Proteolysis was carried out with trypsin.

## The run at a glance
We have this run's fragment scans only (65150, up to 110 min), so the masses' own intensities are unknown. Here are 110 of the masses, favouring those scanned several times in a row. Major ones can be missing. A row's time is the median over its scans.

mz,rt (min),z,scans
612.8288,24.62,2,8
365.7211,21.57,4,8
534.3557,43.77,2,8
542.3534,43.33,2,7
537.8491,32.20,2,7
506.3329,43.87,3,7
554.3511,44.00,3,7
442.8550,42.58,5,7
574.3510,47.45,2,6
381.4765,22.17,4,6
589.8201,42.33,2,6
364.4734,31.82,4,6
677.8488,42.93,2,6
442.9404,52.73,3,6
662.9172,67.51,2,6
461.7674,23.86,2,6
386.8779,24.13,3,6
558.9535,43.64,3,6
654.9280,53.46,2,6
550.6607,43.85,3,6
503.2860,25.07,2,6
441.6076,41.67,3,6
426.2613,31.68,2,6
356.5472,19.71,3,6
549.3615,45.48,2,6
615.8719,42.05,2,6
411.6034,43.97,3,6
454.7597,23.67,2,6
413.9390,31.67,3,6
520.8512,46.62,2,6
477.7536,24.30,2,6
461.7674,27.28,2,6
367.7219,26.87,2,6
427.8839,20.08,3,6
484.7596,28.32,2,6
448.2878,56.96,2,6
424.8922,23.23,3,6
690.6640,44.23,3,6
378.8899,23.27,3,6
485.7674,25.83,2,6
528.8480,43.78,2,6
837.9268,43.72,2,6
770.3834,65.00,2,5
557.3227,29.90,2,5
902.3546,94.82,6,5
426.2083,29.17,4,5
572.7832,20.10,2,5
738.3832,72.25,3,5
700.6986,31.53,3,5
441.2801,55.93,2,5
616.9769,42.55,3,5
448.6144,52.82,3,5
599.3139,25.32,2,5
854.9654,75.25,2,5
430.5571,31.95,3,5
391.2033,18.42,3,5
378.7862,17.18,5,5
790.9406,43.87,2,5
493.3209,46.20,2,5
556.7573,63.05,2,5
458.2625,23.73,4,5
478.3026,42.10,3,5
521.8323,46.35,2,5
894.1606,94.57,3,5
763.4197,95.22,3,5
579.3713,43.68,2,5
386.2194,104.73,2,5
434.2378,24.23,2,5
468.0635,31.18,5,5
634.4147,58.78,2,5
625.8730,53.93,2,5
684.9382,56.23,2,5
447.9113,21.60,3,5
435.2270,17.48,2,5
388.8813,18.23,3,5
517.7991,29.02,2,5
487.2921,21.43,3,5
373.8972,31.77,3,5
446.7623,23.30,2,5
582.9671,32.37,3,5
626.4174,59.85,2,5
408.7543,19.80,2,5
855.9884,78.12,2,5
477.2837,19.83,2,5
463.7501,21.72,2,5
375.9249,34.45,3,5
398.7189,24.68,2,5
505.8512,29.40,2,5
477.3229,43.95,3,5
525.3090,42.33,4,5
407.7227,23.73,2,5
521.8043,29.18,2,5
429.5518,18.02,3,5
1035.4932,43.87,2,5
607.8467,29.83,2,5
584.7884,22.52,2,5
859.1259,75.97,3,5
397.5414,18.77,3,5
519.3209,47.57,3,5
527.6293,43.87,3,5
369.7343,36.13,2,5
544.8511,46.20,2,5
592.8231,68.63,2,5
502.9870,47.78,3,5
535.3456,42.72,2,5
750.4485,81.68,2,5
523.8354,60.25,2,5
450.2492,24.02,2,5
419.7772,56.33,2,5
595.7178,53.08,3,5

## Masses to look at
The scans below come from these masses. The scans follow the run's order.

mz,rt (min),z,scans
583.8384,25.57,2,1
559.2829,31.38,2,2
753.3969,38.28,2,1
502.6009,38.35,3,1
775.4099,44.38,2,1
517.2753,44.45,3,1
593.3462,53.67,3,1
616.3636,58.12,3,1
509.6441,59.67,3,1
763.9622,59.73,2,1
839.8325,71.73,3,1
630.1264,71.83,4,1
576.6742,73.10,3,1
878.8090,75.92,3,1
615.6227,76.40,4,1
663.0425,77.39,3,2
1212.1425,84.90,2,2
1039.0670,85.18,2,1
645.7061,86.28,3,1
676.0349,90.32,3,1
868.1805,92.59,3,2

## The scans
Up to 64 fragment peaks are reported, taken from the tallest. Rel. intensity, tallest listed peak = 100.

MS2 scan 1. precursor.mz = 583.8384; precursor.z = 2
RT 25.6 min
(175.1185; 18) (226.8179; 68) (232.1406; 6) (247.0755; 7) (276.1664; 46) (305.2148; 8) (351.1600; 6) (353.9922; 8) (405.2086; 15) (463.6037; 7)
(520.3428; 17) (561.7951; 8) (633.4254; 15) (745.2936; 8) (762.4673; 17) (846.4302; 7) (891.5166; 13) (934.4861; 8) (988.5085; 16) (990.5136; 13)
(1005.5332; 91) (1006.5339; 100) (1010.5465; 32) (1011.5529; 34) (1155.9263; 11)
Sequence: SK[+304.2071]IEETR
Probability correct: 0.99
Runners-up: none in contention
Marked peaks: {"y1": 175.12, "y2": 276.17, "tag ion": 305.21, "y3": 405.21, "b2": 520.34, "b3": 633.43, "b4": 762.47, "b5": 891.52}

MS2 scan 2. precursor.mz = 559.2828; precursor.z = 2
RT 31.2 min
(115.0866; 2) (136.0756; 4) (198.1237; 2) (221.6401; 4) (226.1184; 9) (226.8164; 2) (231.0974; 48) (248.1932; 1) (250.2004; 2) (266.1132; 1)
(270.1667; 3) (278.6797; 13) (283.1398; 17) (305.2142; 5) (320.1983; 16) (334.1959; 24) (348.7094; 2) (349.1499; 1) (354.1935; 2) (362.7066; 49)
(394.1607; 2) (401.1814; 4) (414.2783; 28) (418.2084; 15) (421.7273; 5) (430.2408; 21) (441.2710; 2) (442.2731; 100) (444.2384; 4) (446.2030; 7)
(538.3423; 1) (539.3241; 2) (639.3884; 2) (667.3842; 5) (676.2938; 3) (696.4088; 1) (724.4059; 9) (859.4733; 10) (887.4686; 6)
Sequence: [+304.2071]-HPQGYPD
Probability correct: 0.95
Runners-up: none in contention
Marked peaks: {"imm. Y": 136.08, "internal PQ-CO": 198.12, "internal PQ": 226.12, "y2": 231.10, "internal PQG": 283.14, "tag ion": 305.21, "internal QGY": 349.15, "b4-NH3(2+)": 354.19, "b4(2+)": 362.71, "y3": 394.16, "a1": 414.28, "b1": 442.27, "b5(2+)": 444.24, "internal PQGY": 446.20, "b2": 539.32, "a3": 639.39, "b3": 667.38, "y6": 676.29, "a4": 696.41, "b4": 724.41, "a5": 859.47, "b5": 887.47}

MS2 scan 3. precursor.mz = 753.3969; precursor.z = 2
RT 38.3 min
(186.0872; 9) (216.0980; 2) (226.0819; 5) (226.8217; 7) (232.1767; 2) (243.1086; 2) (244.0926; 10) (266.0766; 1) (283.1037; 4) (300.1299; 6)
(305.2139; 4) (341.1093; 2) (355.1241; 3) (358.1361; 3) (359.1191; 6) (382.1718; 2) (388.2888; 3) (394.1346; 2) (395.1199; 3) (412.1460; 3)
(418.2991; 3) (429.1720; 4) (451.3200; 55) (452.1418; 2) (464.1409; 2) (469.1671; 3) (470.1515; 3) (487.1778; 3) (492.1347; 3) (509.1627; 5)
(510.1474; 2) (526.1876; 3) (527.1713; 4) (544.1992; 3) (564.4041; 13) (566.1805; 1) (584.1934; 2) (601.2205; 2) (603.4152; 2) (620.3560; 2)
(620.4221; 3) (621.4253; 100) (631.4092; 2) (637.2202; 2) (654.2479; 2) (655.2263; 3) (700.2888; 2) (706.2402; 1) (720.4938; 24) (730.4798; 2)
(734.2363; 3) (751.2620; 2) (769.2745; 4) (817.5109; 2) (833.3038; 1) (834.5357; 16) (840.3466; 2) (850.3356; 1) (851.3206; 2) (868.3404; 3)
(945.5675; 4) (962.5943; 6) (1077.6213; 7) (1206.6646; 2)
Sequence: GQNEDQNVGIK[+304.2071]
Probability correct: 0.99
Runners-up: none in contention
Marked peaks: {"b2": 186.09, "internal NE-CO": 216.10, "internal NE-H2O": 226.08, "internal QN": 243.11, "internal NE": 244.09, "b3-NH3": 283.10, "b3": 300.13, "tag ion": 305.21, "internal NED-H2O": 341.11, "internal DQN": 358.14, "internal NED": 359.12, "b4-NH3": 412.15, "b4": 429.17, "y1": 451.32, "internal QNED": 487.18, "b5-H2O": 526.19, "b5-NH3": 527.17, "b5": 544.20, "y2": 564.40, "y3-H2O": 603.42, "y3": 621.43, "b6-H2O": 654.25, "b6-NH3": 655.23, "y4": 720.49, "b7-NH3": 769.27, "y5-NH3": 817.51, "y5": 834.54, "b8-NH3": 868.34, "y6-NH3": 945.57, "y6": 962.59, "y7": 1077.62, "y8": 1206.66}

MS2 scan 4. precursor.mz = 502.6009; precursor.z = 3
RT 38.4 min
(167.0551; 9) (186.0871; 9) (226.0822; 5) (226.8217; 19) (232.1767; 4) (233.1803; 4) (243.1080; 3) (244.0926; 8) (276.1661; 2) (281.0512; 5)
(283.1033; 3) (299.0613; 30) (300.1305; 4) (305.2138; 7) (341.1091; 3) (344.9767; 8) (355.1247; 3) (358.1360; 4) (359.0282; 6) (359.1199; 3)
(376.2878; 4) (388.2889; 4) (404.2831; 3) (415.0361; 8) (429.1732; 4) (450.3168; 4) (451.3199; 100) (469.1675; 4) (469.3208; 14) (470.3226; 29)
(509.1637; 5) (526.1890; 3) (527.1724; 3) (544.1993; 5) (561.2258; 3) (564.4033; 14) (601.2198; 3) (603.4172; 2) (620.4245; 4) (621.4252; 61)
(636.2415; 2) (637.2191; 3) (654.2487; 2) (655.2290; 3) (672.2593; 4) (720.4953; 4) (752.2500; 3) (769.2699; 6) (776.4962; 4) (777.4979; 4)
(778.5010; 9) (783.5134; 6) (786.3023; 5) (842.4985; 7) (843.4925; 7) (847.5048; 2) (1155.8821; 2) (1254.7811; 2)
The same neutral mass as scan 3, in a different charge state and at about the same time. The peaks in common include that scan's b2, b3, b4, b5, y1, y2, y3 and y4.
Sequence: GQNEDQNVGIK[+304.2071]
Probability correct: 0.99
Runners-up: none in contention
Marked peaks: {"b2": 186.09, "internal NE-H2O": 226.08, "internal QN": 243.11, "internal NE": 244.09, "b3-NH3": 283.10, "b3": 300.13, "tag ion": 305.21, "internal NED-H2O": 341.11, "internal DQN": 358.14, "internal NED": 359.12, "b4": 429.17, "y1": 451.32, "b5-H2O": 526.19, "b5-NH3": 527.17, "b5": 544.20, "y2": 564.40, "y3-H2O": 603.42, "y3": 621.43, "b6-H2O": 654.25, "b6-NH3": 655.23, "b6": 672.26, "y4": 720.50, "b7-NH3": 769.27, "b7": 786.30}

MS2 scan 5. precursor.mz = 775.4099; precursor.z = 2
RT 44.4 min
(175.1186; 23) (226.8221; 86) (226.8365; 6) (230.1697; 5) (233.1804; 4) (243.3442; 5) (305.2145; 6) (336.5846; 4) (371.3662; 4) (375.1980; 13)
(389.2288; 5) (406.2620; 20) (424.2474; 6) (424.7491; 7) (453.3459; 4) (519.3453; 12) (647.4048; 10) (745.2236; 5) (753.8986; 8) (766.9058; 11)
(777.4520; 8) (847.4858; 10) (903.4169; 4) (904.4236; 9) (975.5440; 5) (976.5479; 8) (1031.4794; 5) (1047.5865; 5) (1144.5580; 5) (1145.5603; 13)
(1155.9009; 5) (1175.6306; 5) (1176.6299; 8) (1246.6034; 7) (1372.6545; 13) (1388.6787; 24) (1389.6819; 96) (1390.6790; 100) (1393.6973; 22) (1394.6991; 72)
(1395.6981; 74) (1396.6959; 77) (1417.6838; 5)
Sequence: [+304.2071]-TLQEAQAEAER
Probability correct: 0.99
Runners-up: none in contention
Marked peaks: {"y1": 175.12, "tag ion": 305.21, "y3": 375.20, "b1": 406.26, "b2": 519.35, "b3": 647.40, "b5": 847.49, "y8": 903.42, "b6": 975.54, "y9": 1031.48, "y10": 1144.56, "b8": 1175.63, "b8 isotope": 1176.63}

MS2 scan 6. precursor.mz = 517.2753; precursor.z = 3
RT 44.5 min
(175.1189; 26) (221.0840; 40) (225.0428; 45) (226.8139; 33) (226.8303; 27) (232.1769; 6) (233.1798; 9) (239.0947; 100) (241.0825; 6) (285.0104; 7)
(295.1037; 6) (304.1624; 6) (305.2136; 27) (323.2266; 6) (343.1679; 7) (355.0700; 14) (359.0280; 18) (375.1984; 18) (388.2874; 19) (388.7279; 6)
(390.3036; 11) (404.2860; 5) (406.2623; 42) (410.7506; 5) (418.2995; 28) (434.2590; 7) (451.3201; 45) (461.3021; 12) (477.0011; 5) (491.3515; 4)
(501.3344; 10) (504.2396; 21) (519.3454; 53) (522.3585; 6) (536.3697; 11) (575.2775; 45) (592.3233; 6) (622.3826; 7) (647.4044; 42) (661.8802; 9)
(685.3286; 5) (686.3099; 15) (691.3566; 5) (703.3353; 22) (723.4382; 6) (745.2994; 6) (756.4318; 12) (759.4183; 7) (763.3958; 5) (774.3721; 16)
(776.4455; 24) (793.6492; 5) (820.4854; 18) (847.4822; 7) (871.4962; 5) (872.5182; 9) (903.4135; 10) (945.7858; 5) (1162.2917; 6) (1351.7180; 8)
The same neutral mass as scan 5, at another charge and at about the same time. Recurring here: that scan's b1, b2, b3, b5, y1, y3 and y8.
Sequence: [+304.2071]-TLQEAQAEAER
Probability correct: 0.99
Runners-up: none in contention
Marked peaks: {"y1": 175.12, "y2": 304.16, "tag ion": 305.21, "y6-H2O(2+)": 343.17, "y3": 375.20, "b1": 406.26, "a2": 491.35, "b2-H2O": 501.33, "y4": 504.24, "b2": 519.35, "y5": 575.28, "b3": 647.40, "y6-H2O": 685.33, "y6-NH3": 686.31, "y6": 703.34, "b4-NH3": 759.42, "y7": 774.37, "b4": 776.45, "b5": 847.48, "y8": 903.41}

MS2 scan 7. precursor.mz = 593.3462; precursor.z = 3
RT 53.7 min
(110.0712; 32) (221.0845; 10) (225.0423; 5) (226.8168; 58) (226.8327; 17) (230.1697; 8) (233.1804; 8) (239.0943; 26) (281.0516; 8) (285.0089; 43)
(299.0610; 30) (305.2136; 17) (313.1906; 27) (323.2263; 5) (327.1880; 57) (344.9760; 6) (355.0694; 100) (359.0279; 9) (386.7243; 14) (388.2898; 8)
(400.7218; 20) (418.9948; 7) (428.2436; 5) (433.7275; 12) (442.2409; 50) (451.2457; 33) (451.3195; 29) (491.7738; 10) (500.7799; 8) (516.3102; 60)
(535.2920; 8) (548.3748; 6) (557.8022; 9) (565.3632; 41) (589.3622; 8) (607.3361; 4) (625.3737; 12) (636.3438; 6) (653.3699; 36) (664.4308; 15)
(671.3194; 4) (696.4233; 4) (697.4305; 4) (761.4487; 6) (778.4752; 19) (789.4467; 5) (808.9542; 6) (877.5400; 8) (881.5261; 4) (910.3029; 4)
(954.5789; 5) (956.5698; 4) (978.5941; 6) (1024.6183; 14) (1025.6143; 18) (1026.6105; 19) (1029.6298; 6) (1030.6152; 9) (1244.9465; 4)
Sequence: [+304.2071]-PNHFTVNVNK[+304.2071]
Probability correct: 0.99
Runners-up: none in contention
Marked peaks: {"imm. H": 110.07, "tag ion": 305.21, "b3(2+)": 327.19, "b4(2+)": 400.72, "b5-H2O(2+)": 442.24, "b5(2+)": 451.25, "y1": 451.32, "b6-H2O(2+)": 491.77, "b6(2+)": 500.78, "b2": 516.31, "b7(2+)": 557.80, "y2": 565.36, "b8(2+)": 607.34, "a3": 625.37, "b3-NH3": 636.34, "b3": 653.37, "y3": 664.43, "y4-NH3": 761.45, "y4": 778.48, "y5": 877.54, "y6": 978.59}

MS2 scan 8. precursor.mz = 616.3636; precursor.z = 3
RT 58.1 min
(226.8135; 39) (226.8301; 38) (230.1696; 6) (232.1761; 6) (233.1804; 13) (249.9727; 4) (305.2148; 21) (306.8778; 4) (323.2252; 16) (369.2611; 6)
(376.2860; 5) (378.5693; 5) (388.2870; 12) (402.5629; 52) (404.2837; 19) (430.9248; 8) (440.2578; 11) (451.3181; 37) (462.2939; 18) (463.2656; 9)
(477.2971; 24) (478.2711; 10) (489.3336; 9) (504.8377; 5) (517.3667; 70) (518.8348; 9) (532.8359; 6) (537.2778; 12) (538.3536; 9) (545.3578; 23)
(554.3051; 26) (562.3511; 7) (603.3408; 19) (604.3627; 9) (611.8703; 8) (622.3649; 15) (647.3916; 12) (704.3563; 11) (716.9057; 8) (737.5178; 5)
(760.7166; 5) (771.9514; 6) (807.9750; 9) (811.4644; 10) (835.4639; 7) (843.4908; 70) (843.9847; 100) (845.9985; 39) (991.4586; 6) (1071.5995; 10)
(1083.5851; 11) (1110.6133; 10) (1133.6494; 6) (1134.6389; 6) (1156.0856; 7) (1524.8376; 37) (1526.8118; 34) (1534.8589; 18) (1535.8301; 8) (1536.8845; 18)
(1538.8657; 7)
Sequence: [+304.2071]-AIDK[+304.2071]WAPPGQR
Probability correct: 0.90
Runners-up: none in contention
Marked peaks: {"tag ion": 305.21, "b2": 489.33, "b4(2+)": 518.83, "y5-NH3": 537.28, "y5": 554.31, "b3": 604.36, "b5(2+)": 611.87, "y8(2+)": 622.36, "b6(2+)": 647.39}

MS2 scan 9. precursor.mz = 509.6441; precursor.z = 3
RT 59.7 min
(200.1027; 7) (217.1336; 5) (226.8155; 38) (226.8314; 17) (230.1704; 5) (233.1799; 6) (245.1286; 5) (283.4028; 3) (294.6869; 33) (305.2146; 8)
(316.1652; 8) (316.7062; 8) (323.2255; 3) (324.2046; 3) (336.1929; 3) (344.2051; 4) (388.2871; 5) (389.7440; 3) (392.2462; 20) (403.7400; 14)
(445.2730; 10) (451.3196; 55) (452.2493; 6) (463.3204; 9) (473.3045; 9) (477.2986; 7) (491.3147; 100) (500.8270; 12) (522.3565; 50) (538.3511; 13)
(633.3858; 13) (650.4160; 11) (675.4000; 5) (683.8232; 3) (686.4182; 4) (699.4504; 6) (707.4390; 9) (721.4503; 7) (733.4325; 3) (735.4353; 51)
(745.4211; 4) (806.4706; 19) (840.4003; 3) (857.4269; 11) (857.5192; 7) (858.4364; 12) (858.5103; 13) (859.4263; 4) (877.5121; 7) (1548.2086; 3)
Sequence: [+304.2071]-SVPFAAQAK[+304.2071]
Probability correct: 0.99
Runners-up: none in contention
Marked peaks: {"internal AQ": 200.10, "internal PF-CO": 217.13, "internal PF": 245.13, "tag ion": 305.21, "internal PFA": 316.17, "b1": 392.25, "y1": 451.32, "a2": 463.32, "b2-H2O": 473.30, "b2": 491.31, "y2": 522.36, "y3-NH3": 633.39, "y3": 650.42, "a4": 707.44, "y4": 721.45, "b4": 735.44, "b5": 806.47, "b6": 877.51}

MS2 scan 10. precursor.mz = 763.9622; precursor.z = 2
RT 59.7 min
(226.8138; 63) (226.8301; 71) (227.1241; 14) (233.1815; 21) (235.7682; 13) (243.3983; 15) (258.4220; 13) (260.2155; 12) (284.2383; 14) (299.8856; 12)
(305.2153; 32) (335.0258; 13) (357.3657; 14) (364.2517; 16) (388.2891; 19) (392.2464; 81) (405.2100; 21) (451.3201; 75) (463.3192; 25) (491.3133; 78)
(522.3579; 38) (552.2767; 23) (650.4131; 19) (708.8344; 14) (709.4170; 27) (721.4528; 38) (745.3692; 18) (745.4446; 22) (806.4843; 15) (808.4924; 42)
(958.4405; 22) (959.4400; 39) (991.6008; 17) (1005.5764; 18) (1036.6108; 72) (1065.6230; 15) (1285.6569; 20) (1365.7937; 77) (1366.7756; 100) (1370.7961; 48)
Same neutral mass as scan 9, in a different charge state and at about the same time. The peaks in common include scan 9's b1, b2, y1, y2, y3 and y4.
Sequence: [+304.2071]-SVPFAAQAK[+304.2071]
Probability correct: 0.99
Runners-up: none in contention
Marked peaks: {"tag ion": 305.22, "a1": 364.25, "b1": 392.25, "y1": 451.32, "a2": 463.32, "b2": 491.31, "y2": 522.36, "y3": 650.41, "y4": 721.45, "b7": 1005.58, "y7": 1036.61}

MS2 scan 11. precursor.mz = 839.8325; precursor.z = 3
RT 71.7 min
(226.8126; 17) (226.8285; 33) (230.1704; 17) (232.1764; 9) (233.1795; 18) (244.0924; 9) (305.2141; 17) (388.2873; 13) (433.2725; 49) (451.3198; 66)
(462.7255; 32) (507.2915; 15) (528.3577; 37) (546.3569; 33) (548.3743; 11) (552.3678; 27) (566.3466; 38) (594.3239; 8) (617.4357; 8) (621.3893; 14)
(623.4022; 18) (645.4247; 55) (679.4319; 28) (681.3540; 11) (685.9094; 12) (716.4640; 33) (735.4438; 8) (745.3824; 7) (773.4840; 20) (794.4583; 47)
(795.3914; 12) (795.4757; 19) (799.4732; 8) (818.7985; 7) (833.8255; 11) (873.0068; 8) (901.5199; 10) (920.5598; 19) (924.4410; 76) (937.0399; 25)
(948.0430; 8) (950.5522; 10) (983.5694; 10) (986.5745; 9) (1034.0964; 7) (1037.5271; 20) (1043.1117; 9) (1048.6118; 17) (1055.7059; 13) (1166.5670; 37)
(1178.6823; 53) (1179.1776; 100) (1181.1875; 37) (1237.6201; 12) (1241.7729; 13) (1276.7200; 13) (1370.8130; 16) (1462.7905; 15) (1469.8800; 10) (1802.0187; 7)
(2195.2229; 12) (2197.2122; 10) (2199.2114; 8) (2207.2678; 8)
Sequence: [+304.2071]-QLVAGFQVEADK[+304.2071]ATK[+304.2071]
Probability correct: 0.99
Runners-up: none in contention
Marked peaks: {"tag ion": 305.21, "b1": 433.27, "y1": 451.32, "y4(2+)": 528.36, "b2": 546.36, "y2": 552.37, "a3": 617.44, "y6(2+)": 621.39, "y3": 623.40, "b3": 645.42, "y7(2+)": 685.91, "b4": 716.46, "y8(2+)": 735.44, "b5": 773.48, "y9(2+)": 799.47, "precursor-H2O(3+)": 833.83, "y10(2+)": 873.01, "y11(2+)": 901.52, "b6": 920.56, "y12(2+)": 937.04, "b12(2+)": 948.04, "b13(2+)": 983.57, "y13(2+)": 986.57, "b14(2+)": 1034.10, "y14(2+)": 1043.11, "b7": 1048.61, "y4": 1055.71, "y6": 1241.77, "b9": 1276.72, "y7": 1370.81, "b11": 1462.79, "y8": 1469.88, "y11": 1802.02}
Likely co-fragmented peptide: [+304.2071]-MASSNEIEIGDDGVDLDK[+304.2071] (3+), giving b2 507.29, y2 566.35, b3 594.32, y3 679.43, b4 681.35, y4 794.46, b6 924.44, y6 950.55, b7 1037.53, b8 1166.57, y9 1237.62

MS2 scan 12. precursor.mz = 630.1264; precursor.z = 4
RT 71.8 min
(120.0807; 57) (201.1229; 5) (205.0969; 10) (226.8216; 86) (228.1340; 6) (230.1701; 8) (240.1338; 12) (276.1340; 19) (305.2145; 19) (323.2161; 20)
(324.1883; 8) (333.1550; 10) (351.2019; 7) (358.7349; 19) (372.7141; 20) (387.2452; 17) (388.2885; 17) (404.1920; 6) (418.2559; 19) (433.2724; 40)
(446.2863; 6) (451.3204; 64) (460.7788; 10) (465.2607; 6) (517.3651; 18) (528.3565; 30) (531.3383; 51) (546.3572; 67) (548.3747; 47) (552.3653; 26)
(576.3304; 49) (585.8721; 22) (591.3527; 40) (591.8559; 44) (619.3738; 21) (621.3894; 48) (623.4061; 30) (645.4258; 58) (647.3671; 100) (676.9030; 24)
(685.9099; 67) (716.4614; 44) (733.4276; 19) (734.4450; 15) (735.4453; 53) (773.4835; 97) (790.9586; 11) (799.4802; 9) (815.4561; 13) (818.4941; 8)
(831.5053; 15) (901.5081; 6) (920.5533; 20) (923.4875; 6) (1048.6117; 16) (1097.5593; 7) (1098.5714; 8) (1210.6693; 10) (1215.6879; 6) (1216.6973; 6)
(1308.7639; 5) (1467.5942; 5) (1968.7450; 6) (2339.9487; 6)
The same neutral mass as scan 11, at another charge and at about the same time. Shared peaks include that scan's y1, y2, y3, y4(2+), y6(2+), y7(2+), y8(2+) and y9(2+).
Sequence: [+304.2071]-QLVAGFQVEADK[+304.2071]ATK[+304.2071]
Probability correct: 0.99
Runners-up: none in contention
Marked peaks: {"imm. F": 120.08, "internal GF": 205.10, "internal QV": 228.13, "internal FQ": 276.13, "tag ion": 305.21, "internal GFQ": 333.16, "internal AGFQ": 404.19, "b1": 433.27, "y1": 451.32, "y4(2+)": 528.36, "b2": 546.36, "y2": 552.37, "y5(2+)": 585.87, "internal ADK[+304.2071]": 619.37, "y6(2+)": 621.39, "y3": 623.41, "b3": 645.43, "y7-H2O(2+)": 676.90, "y7(2+)": 685.91, "b4": 716.46, "y8(2+)": 735.45, "b5": 773.48, "y9-NH3(2+)": 790.96, "y9(2+)": 799.48, "b6": 920.55, "b7": 1048.61}

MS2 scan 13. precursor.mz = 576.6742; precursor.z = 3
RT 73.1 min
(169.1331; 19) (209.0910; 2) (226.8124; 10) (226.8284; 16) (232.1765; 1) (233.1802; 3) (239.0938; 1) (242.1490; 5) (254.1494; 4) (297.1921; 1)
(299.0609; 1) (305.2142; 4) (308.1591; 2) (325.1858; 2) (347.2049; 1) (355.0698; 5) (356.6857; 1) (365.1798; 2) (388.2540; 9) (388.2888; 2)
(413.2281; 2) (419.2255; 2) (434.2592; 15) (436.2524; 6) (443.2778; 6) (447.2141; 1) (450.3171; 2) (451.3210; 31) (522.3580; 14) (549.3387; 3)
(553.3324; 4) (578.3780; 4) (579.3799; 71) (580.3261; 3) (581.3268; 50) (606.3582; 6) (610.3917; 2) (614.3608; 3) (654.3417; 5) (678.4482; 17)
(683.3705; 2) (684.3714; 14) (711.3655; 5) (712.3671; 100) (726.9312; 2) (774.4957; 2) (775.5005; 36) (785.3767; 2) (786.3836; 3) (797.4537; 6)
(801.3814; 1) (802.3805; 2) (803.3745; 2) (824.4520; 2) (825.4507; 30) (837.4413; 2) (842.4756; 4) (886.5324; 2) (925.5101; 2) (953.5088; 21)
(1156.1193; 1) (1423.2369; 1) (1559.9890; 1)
Sequence: [+304.2071]-EFMIQPVGAK[+304.2071]
Probability correct: 0.99
Runners-up: none in contention
Marked peaks: {"internal IQ": 242.15, "internal PVG": 254.15, "tag ion": 305.21, "internal QPV": 325.19, "y5(2+)": 388.25, "b1": 434.26, "y1": 451.32, "y2": 522.36, "a2": 553.33, "y3": 579.38, "b2": 581.33, "y4": 678.45, "a3": 684.37, "b3": 712.37, "y5": 775.50, "a4": 797.45, "b4": 825.45, "y6-NH3": 886.53, "a5": 925.51, "b5": 953.51}

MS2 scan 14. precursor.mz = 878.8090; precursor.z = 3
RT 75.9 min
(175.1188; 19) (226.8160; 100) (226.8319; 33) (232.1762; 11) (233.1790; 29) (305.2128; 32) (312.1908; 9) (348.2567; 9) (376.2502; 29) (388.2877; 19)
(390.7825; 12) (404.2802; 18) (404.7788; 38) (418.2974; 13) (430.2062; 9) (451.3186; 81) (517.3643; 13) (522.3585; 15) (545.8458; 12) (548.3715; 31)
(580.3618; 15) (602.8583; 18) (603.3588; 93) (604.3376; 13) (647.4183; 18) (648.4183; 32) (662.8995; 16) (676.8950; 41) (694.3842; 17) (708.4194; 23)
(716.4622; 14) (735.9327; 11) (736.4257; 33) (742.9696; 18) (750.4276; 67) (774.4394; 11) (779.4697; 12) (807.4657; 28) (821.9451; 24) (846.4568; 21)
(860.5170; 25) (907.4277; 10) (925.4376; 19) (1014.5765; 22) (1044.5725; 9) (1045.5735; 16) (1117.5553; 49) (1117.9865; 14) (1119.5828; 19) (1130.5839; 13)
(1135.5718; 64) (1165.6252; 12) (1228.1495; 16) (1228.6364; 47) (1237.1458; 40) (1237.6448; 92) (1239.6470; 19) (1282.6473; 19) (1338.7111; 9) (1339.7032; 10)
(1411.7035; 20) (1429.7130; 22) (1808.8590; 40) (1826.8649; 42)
Sequence: unassigned

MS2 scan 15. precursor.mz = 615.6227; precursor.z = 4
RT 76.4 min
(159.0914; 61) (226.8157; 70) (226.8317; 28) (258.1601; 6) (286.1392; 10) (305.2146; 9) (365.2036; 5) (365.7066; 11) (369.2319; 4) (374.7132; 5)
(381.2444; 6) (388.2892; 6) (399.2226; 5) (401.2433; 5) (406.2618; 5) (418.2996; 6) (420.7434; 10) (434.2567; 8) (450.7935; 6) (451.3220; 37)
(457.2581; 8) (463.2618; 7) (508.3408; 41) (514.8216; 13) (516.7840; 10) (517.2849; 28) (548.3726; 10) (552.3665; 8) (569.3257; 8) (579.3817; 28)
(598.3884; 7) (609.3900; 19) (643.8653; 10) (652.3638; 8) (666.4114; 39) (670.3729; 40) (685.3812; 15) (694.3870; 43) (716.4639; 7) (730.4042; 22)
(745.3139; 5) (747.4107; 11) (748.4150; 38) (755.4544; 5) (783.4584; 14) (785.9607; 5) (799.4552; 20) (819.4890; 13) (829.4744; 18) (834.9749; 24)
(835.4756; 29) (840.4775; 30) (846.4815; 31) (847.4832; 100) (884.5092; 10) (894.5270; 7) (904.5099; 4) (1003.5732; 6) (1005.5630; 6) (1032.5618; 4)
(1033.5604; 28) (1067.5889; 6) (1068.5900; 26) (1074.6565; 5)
Sequence: [+304.2071]-YK[+304.2071]QEQ[+0.9840]TPLAVIAGK[+304.2071]
Probability correct: 0.95
Runners-up: none in contention
Marked peaks: {"tag ion": 305.21, "b2(2+)": 450.79, "y1": 451.32, "y2": 508.34, "b3(2+)": 514.82, "y3": 579.38, "b5(2+)": 643.87, "b6-H2O(2+)": 685.38, "b6(2+)": 694.39, "b8(2+)": 799.46, "b9(2+)": 834.97, "b9(2+) isotope": 835.48, "b10(2+)": 884.51}

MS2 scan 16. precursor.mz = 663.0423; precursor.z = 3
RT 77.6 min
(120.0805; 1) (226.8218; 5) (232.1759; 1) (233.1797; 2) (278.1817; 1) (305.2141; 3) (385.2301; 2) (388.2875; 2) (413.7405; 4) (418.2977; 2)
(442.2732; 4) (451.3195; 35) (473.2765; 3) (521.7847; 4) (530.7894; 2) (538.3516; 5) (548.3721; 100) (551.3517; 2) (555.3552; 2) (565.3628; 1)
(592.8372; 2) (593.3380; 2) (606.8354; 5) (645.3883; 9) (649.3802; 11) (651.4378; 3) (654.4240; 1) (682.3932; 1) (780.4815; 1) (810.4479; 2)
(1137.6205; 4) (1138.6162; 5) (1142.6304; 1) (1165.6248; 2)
Sequence: [+304.2071]-HIVDGFSFELSK[+304.2071]
Probability correct: 0.99
Runners-up: none in contention
Marked peaks: {"imm. F": 120.08, "b2(2+)": 278.18, "tag ion": 305.21, "b4(2+)": 385.23, "b5(2+)": 413.74, "b1": 442.27, "y1": 451.32, "b7-H2O(2+)": 521.78, "b7(2+)": 530.79, "y2": 538.35, "b2": 555.36, "y3": 651.44, "b3": 654.42, "y4": 780.48}

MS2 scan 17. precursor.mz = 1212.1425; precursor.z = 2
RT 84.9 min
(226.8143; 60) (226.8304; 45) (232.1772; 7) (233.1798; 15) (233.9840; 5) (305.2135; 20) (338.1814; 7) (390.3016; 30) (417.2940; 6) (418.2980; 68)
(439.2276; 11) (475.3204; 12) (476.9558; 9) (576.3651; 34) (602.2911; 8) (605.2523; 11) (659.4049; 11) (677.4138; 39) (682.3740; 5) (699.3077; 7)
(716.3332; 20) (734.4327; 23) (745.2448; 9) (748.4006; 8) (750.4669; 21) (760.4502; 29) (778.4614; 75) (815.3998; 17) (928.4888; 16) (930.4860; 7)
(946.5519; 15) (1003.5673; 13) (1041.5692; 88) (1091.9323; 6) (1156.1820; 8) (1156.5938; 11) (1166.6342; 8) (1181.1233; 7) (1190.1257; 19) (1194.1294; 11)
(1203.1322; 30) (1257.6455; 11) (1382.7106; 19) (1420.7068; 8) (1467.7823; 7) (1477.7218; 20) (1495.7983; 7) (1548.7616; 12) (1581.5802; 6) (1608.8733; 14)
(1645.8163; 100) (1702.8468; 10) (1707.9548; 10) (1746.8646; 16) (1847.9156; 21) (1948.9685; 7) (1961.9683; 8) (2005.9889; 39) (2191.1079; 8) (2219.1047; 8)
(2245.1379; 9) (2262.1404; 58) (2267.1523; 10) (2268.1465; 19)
Sequence: [+304.2071]-LGTTTPAGYTDLLVNYTYR
Probability correct: 0.99
Runners-up: none in contention
Marked peaks: {"tag ion": 305.21, "y2": 338.18, "a1": 390.30, "b1": 418.30, "y3": 439.23, "b2": 475.32, "b3": 576.37, "y4": 602.29, "internal PAGYTD": 605.25, "b4-H2O": 659.40, "b4": 677.41, "y5-NH3": 699.31, "y5": 716.33, "a5": 750.47, "b5-H2O": 760.45, "b5": 778.46, "y6": 815.40, "y7": 928.49, "b7": 946.55, "b8": 1003.57, "y8": 1041.57, "y9": 1156.59, "b9": 1166.63, "precursor-H2O(2+)": 1203.13, "y10": 1257.65, "b11": 1382.71, "y11": 1420.71, "y12": 1477.72, "b12": 1495.80, "y13": 1548.76, "b13": 1608.87, "y14": 1645.82, "b14": 1707.95, "y15": 1746.86, "y16": 1847.92, "y17": 1948.97, "y18": 2005.99}

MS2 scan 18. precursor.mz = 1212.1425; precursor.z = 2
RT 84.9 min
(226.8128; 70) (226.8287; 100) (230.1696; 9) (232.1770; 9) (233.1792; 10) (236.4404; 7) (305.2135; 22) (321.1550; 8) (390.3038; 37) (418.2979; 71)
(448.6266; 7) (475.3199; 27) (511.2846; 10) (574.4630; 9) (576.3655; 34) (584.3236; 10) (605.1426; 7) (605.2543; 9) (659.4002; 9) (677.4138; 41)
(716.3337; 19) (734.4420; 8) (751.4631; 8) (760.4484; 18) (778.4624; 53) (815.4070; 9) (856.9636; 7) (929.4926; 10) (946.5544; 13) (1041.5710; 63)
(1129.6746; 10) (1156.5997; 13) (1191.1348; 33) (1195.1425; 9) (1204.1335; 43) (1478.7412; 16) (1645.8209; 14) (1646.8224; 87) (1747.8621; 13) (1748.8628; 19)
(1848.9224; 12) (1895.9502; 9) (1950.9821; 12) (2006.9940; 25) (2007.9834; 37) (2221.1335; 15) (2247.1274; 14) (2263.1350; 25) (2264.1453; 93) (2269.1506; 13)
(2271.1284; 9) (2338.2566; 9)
The same precursor as scan 17 and at about the same time. Shared peaks include that scan's b4, b5, b7, y5, y6, y8, y9 and y14.
Sequence: [+304.2071]-LGTTTPAGYTDLLVNYTYR
Probability correct: 0.99
Runners-up: none in contention
Marked peaks: {"tag ion": 305.21, "y2-NH3": 321.16, "a1": 390.30, "b1": 418.30, "b2": 475.32, "b3": 576.37, "internal PAGYTD": 605.25, "b4-H2O": 659.40, "b4": 677.41, "y5": 716.33, "b5-H2O": 760.45, "b5": 778.46, "y6": 815.41, "b7": 946.55, "y8": 1041.57, "y9": 1156.60, "y14": 1645.82}

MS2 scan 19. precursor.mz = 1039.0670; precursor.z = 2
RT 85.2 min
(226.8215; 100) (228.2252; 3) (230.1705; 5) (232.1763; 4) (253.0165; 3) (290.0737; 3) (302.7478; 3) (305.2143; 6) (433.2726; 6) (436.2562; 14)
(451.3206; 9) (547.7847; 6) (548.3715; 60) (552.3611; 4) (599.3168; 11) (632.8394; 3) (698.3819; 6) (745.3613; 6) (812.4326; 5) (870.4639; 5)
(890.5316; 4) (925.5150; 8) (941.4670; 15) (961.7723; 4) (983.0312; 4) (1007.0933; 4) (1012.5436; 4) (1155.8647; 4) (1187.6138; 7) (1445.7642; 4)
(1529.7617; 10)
Sequence: [+304.2071]-MYVNEVFGGLDPK[+304.2071]
Probability correct: 0.99
Runners-up: none in contention
Marked peaks: {"tag ion": 305.21, "b1": 436.26, "y1": 451.32, "y2": 548.37, "b2": 599.32, "b3": 698.38, "b4": 812.43, "y6": 890.53, "b5": 941.47, "b7": 1187.61, "b11": 1529.76}

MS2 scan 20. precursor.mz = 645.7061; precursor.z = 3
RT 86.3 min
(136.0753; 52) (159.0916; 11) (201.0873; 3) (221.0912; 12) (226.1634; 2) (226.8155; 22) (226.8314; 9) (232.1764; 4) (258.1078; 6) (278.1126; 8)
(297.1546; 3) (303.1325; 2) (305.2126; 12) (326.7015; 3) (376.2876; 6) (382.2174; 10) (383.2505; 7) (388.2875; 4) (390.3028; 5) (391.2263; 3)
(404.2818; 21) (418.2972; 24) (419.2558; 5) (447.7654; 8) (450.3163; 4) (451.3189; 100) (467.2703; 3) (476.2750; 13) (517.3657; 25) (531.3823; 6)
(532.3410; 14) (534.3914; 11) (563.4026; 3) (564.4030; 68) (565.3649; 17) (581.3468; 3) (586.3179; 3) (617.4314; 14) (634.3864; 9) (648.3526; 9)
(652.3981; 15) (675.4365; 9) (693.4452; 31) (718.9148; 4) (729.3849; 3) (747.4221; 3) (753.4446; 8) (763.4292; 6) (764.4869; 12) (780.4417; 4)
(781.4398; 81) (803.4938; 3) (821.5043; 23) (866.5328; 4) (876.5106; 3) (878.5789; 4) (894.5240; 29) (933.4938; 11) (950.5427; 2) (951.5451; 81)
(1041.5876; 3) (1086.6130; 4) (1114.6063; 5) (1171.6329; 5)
Sequence: [+304.2071]-LFSELGYGAELK[+304.2071]
Probability correct: 0.99
Runners-up: none in contention
Marked peaks: {"imm. Y": 136.08, "internal AE": 201.09, "internal GY": 221.09, "y1(2+)": 226.16, "internal GAE": 258.11, "internal GYG": 278.11, "tag ion": 305.21, "a1": 390.30, "b1": 418.30, "y1": 451.32, "y2": 564.40, "b2": 565.36, "b3-H2O": 634.39, "b3": 652.40, "y3-H2O": 675.44, "y3": 693.45, "a4": 753.44, "b4-H2O": 763.43, "y4": 764.49, "b4": 781.44, "y5-H2O": 803.49, "y5": 821.50, "a5": 866.53, "b5-H2O": 876.51, "b5": 894.52, "b6": 951.55, "y7": 1041.59, "a7": 1086.61, "b7": 1114.61, "b8": 1171.63}

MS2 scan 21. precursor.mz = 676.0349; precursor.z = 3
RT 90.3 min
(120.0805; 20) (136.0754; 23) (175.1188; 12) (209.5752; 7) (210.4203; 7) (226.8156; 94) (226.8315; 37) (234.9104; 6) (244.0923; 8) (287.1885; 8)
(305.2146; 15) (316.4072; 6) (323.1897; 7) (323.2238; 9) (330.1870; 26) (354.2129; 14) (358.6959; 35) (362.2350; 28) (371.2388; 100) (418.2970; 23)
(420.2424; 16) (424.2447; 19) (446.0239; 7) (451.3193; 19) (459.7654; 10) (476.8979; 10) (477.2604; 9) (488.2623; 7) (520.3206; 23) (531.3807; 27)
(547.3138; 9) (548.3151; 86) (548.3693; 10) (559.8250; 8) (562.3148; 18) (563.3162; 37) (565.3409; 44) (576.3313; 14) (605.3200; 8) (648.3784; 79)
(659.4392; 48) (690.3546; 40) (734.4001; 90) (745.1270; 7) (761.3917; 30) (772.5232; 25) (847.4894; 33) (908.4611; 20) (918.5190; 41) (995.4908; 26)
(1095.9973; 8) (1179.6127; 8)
Sequence: [+304.2071]-N[+0.9840]GVTGIALSFAGFDPVR
Probability correct: 0.99
Runners-up: none in contention
Marked peaks: {"imm. F": 120.08, "y1": 175.12, "tag ion": 305.21, "y3-NH3": 354.21, "y3": 371.24, "b1": 420.24, "b2": 477.26, "b3": 576.33, "y6": 690.35, "b5": 734.40, "y7": 761.39, "b6": 847.49, "y8": 908.46, "b7": 918.52, "y9": 995.49, "y11": 1179.61}

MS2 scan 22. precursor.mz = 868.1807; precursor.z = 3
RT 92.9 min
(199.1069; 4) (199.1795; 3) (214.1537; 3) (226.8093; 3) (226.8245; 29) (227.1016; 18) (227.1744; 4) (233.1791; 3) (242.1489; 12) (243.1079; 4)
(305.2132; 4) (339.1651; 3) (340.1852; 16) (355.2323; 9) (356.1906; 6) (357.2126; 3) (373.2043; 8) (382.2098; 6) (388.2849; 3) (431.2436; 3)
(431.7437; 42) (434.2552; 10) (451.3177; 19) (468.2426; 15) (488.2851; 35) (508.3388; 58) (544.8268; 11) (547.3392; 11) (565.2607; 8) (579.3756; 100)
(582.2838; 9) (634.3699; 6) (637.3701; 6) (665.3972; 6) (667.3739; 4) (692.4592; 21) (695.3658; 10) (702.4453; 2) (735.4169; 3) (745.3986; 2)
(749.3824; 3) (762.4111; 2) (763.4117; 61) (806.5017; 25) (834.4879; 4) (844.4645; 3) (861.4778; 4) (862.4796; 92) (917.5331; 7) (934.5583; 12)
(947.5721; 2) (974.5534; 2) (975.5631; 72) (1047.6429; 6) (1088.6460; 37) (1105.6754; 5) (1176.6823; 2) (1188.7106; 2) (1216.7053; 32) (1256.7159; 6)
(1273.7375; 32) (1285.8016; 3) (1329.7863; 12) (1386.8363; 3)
Sequence: [+304.2071]-EISEVLLQLPELQNIAGK[+304.2071]
Probability correct: 0.99
Runners-up: none in contention
Marked peaks: {"internal PE-CO": 199.11, "internal LL-CO": 199.18, "internal LQ-CO": 214.15, "internal PE": 227.10, "internal LL": 227.17, "internal LQ": 242.15, "internal QN": 243.11, "tag ion": 305.21, "internal LPE": 340.19, "internal LLQ": 355.23, "internal LQN": 356.19, "b1": 434.26, "y1": 451.32, "internal QLPE": 468.24, "y2": 508.34, "b2": 547.34, "y3": 579.38, "internal PELQN": 582.28, "b3": 634.37, "y9(2+)": 637.37, "y4": 692.46, "internal PELQNI": 695.37, "a4": 735.42, "b4-H2O": 745.40, "b4": 763.41, "y5": 806.50, "a5": 834.49, "b5-H2O": 844.46, "b5": 862.48, "y6-NH3": 917.53, "y6": 934.56, "a6": 947.57, "b6": 975.56, "y7": 1047.64, "b7": 1088.65, "y8": 1176.68, "a8": 1188.71, "b8": 1216.71, "y9-NH3": 1256.72, "y9": 1273.74, "b9": 1329.79}

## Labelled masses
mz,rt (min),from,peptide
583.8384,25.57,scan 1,SK[+304.2071]IEETR
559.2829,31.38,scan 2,[+304.2071]-HPQGYPD
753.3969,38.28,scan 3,GQNEDQNVGIK[+304.2071]
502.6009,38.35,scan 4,GQNEDQNVGIK[+304.2071]
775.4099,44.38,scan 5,[+304.2071]-TLQEAQAEAER
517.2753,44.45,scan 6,[+304.2071]-TLQEAQAEAER
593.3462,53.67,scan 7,[+304.2071]-PNHFTVNVNK[+304.2071]
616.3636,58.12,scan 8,[+304.2071]-AIDK[+304.2071]WAPPGQR
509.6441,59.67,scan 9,[+304.2071]-SVPFAAQAK[+304.2071]
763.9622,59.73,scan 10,[+304.2071]-SVPFAAQAK[+304.2071]
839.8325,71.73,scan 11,[+304.2071]-QLVAGFQVEADK[+304.2071]ATK[+304.2071]
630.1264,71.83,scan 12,[+304.2071]-QLVAGFQVEADK[+304.2071]ATK[+304.2071]
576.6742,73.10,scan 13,[+304.2071]-EFMIQPVGAK[+304.2071]
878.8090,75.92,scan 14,unassigned
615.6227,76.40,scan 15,[+304.2071]-YK[+304.2071]QEQ[+0.9840]TPLAVIAGK[+304.2071]
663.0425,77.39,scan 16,[+304.2071]-HIVDGFSFELSK[+304.2071]
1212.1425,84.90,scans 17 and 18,[+304.2071]-LGTTTPAGYTDLLVNYTYR
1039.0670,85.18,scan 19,[+304.2071]-MYVNEVFGGLDPK[+304.2071]
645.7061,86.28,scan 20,[+304.2071]-LFSELGYGAELK[+304.2071]
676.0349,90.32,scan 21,[+304.2071]-N[+0.9840]GVTGIALSFAGFDPVR
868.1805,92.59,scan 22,[+304.2071]-EISEVLLQLPELQNIAGK[+304.2071]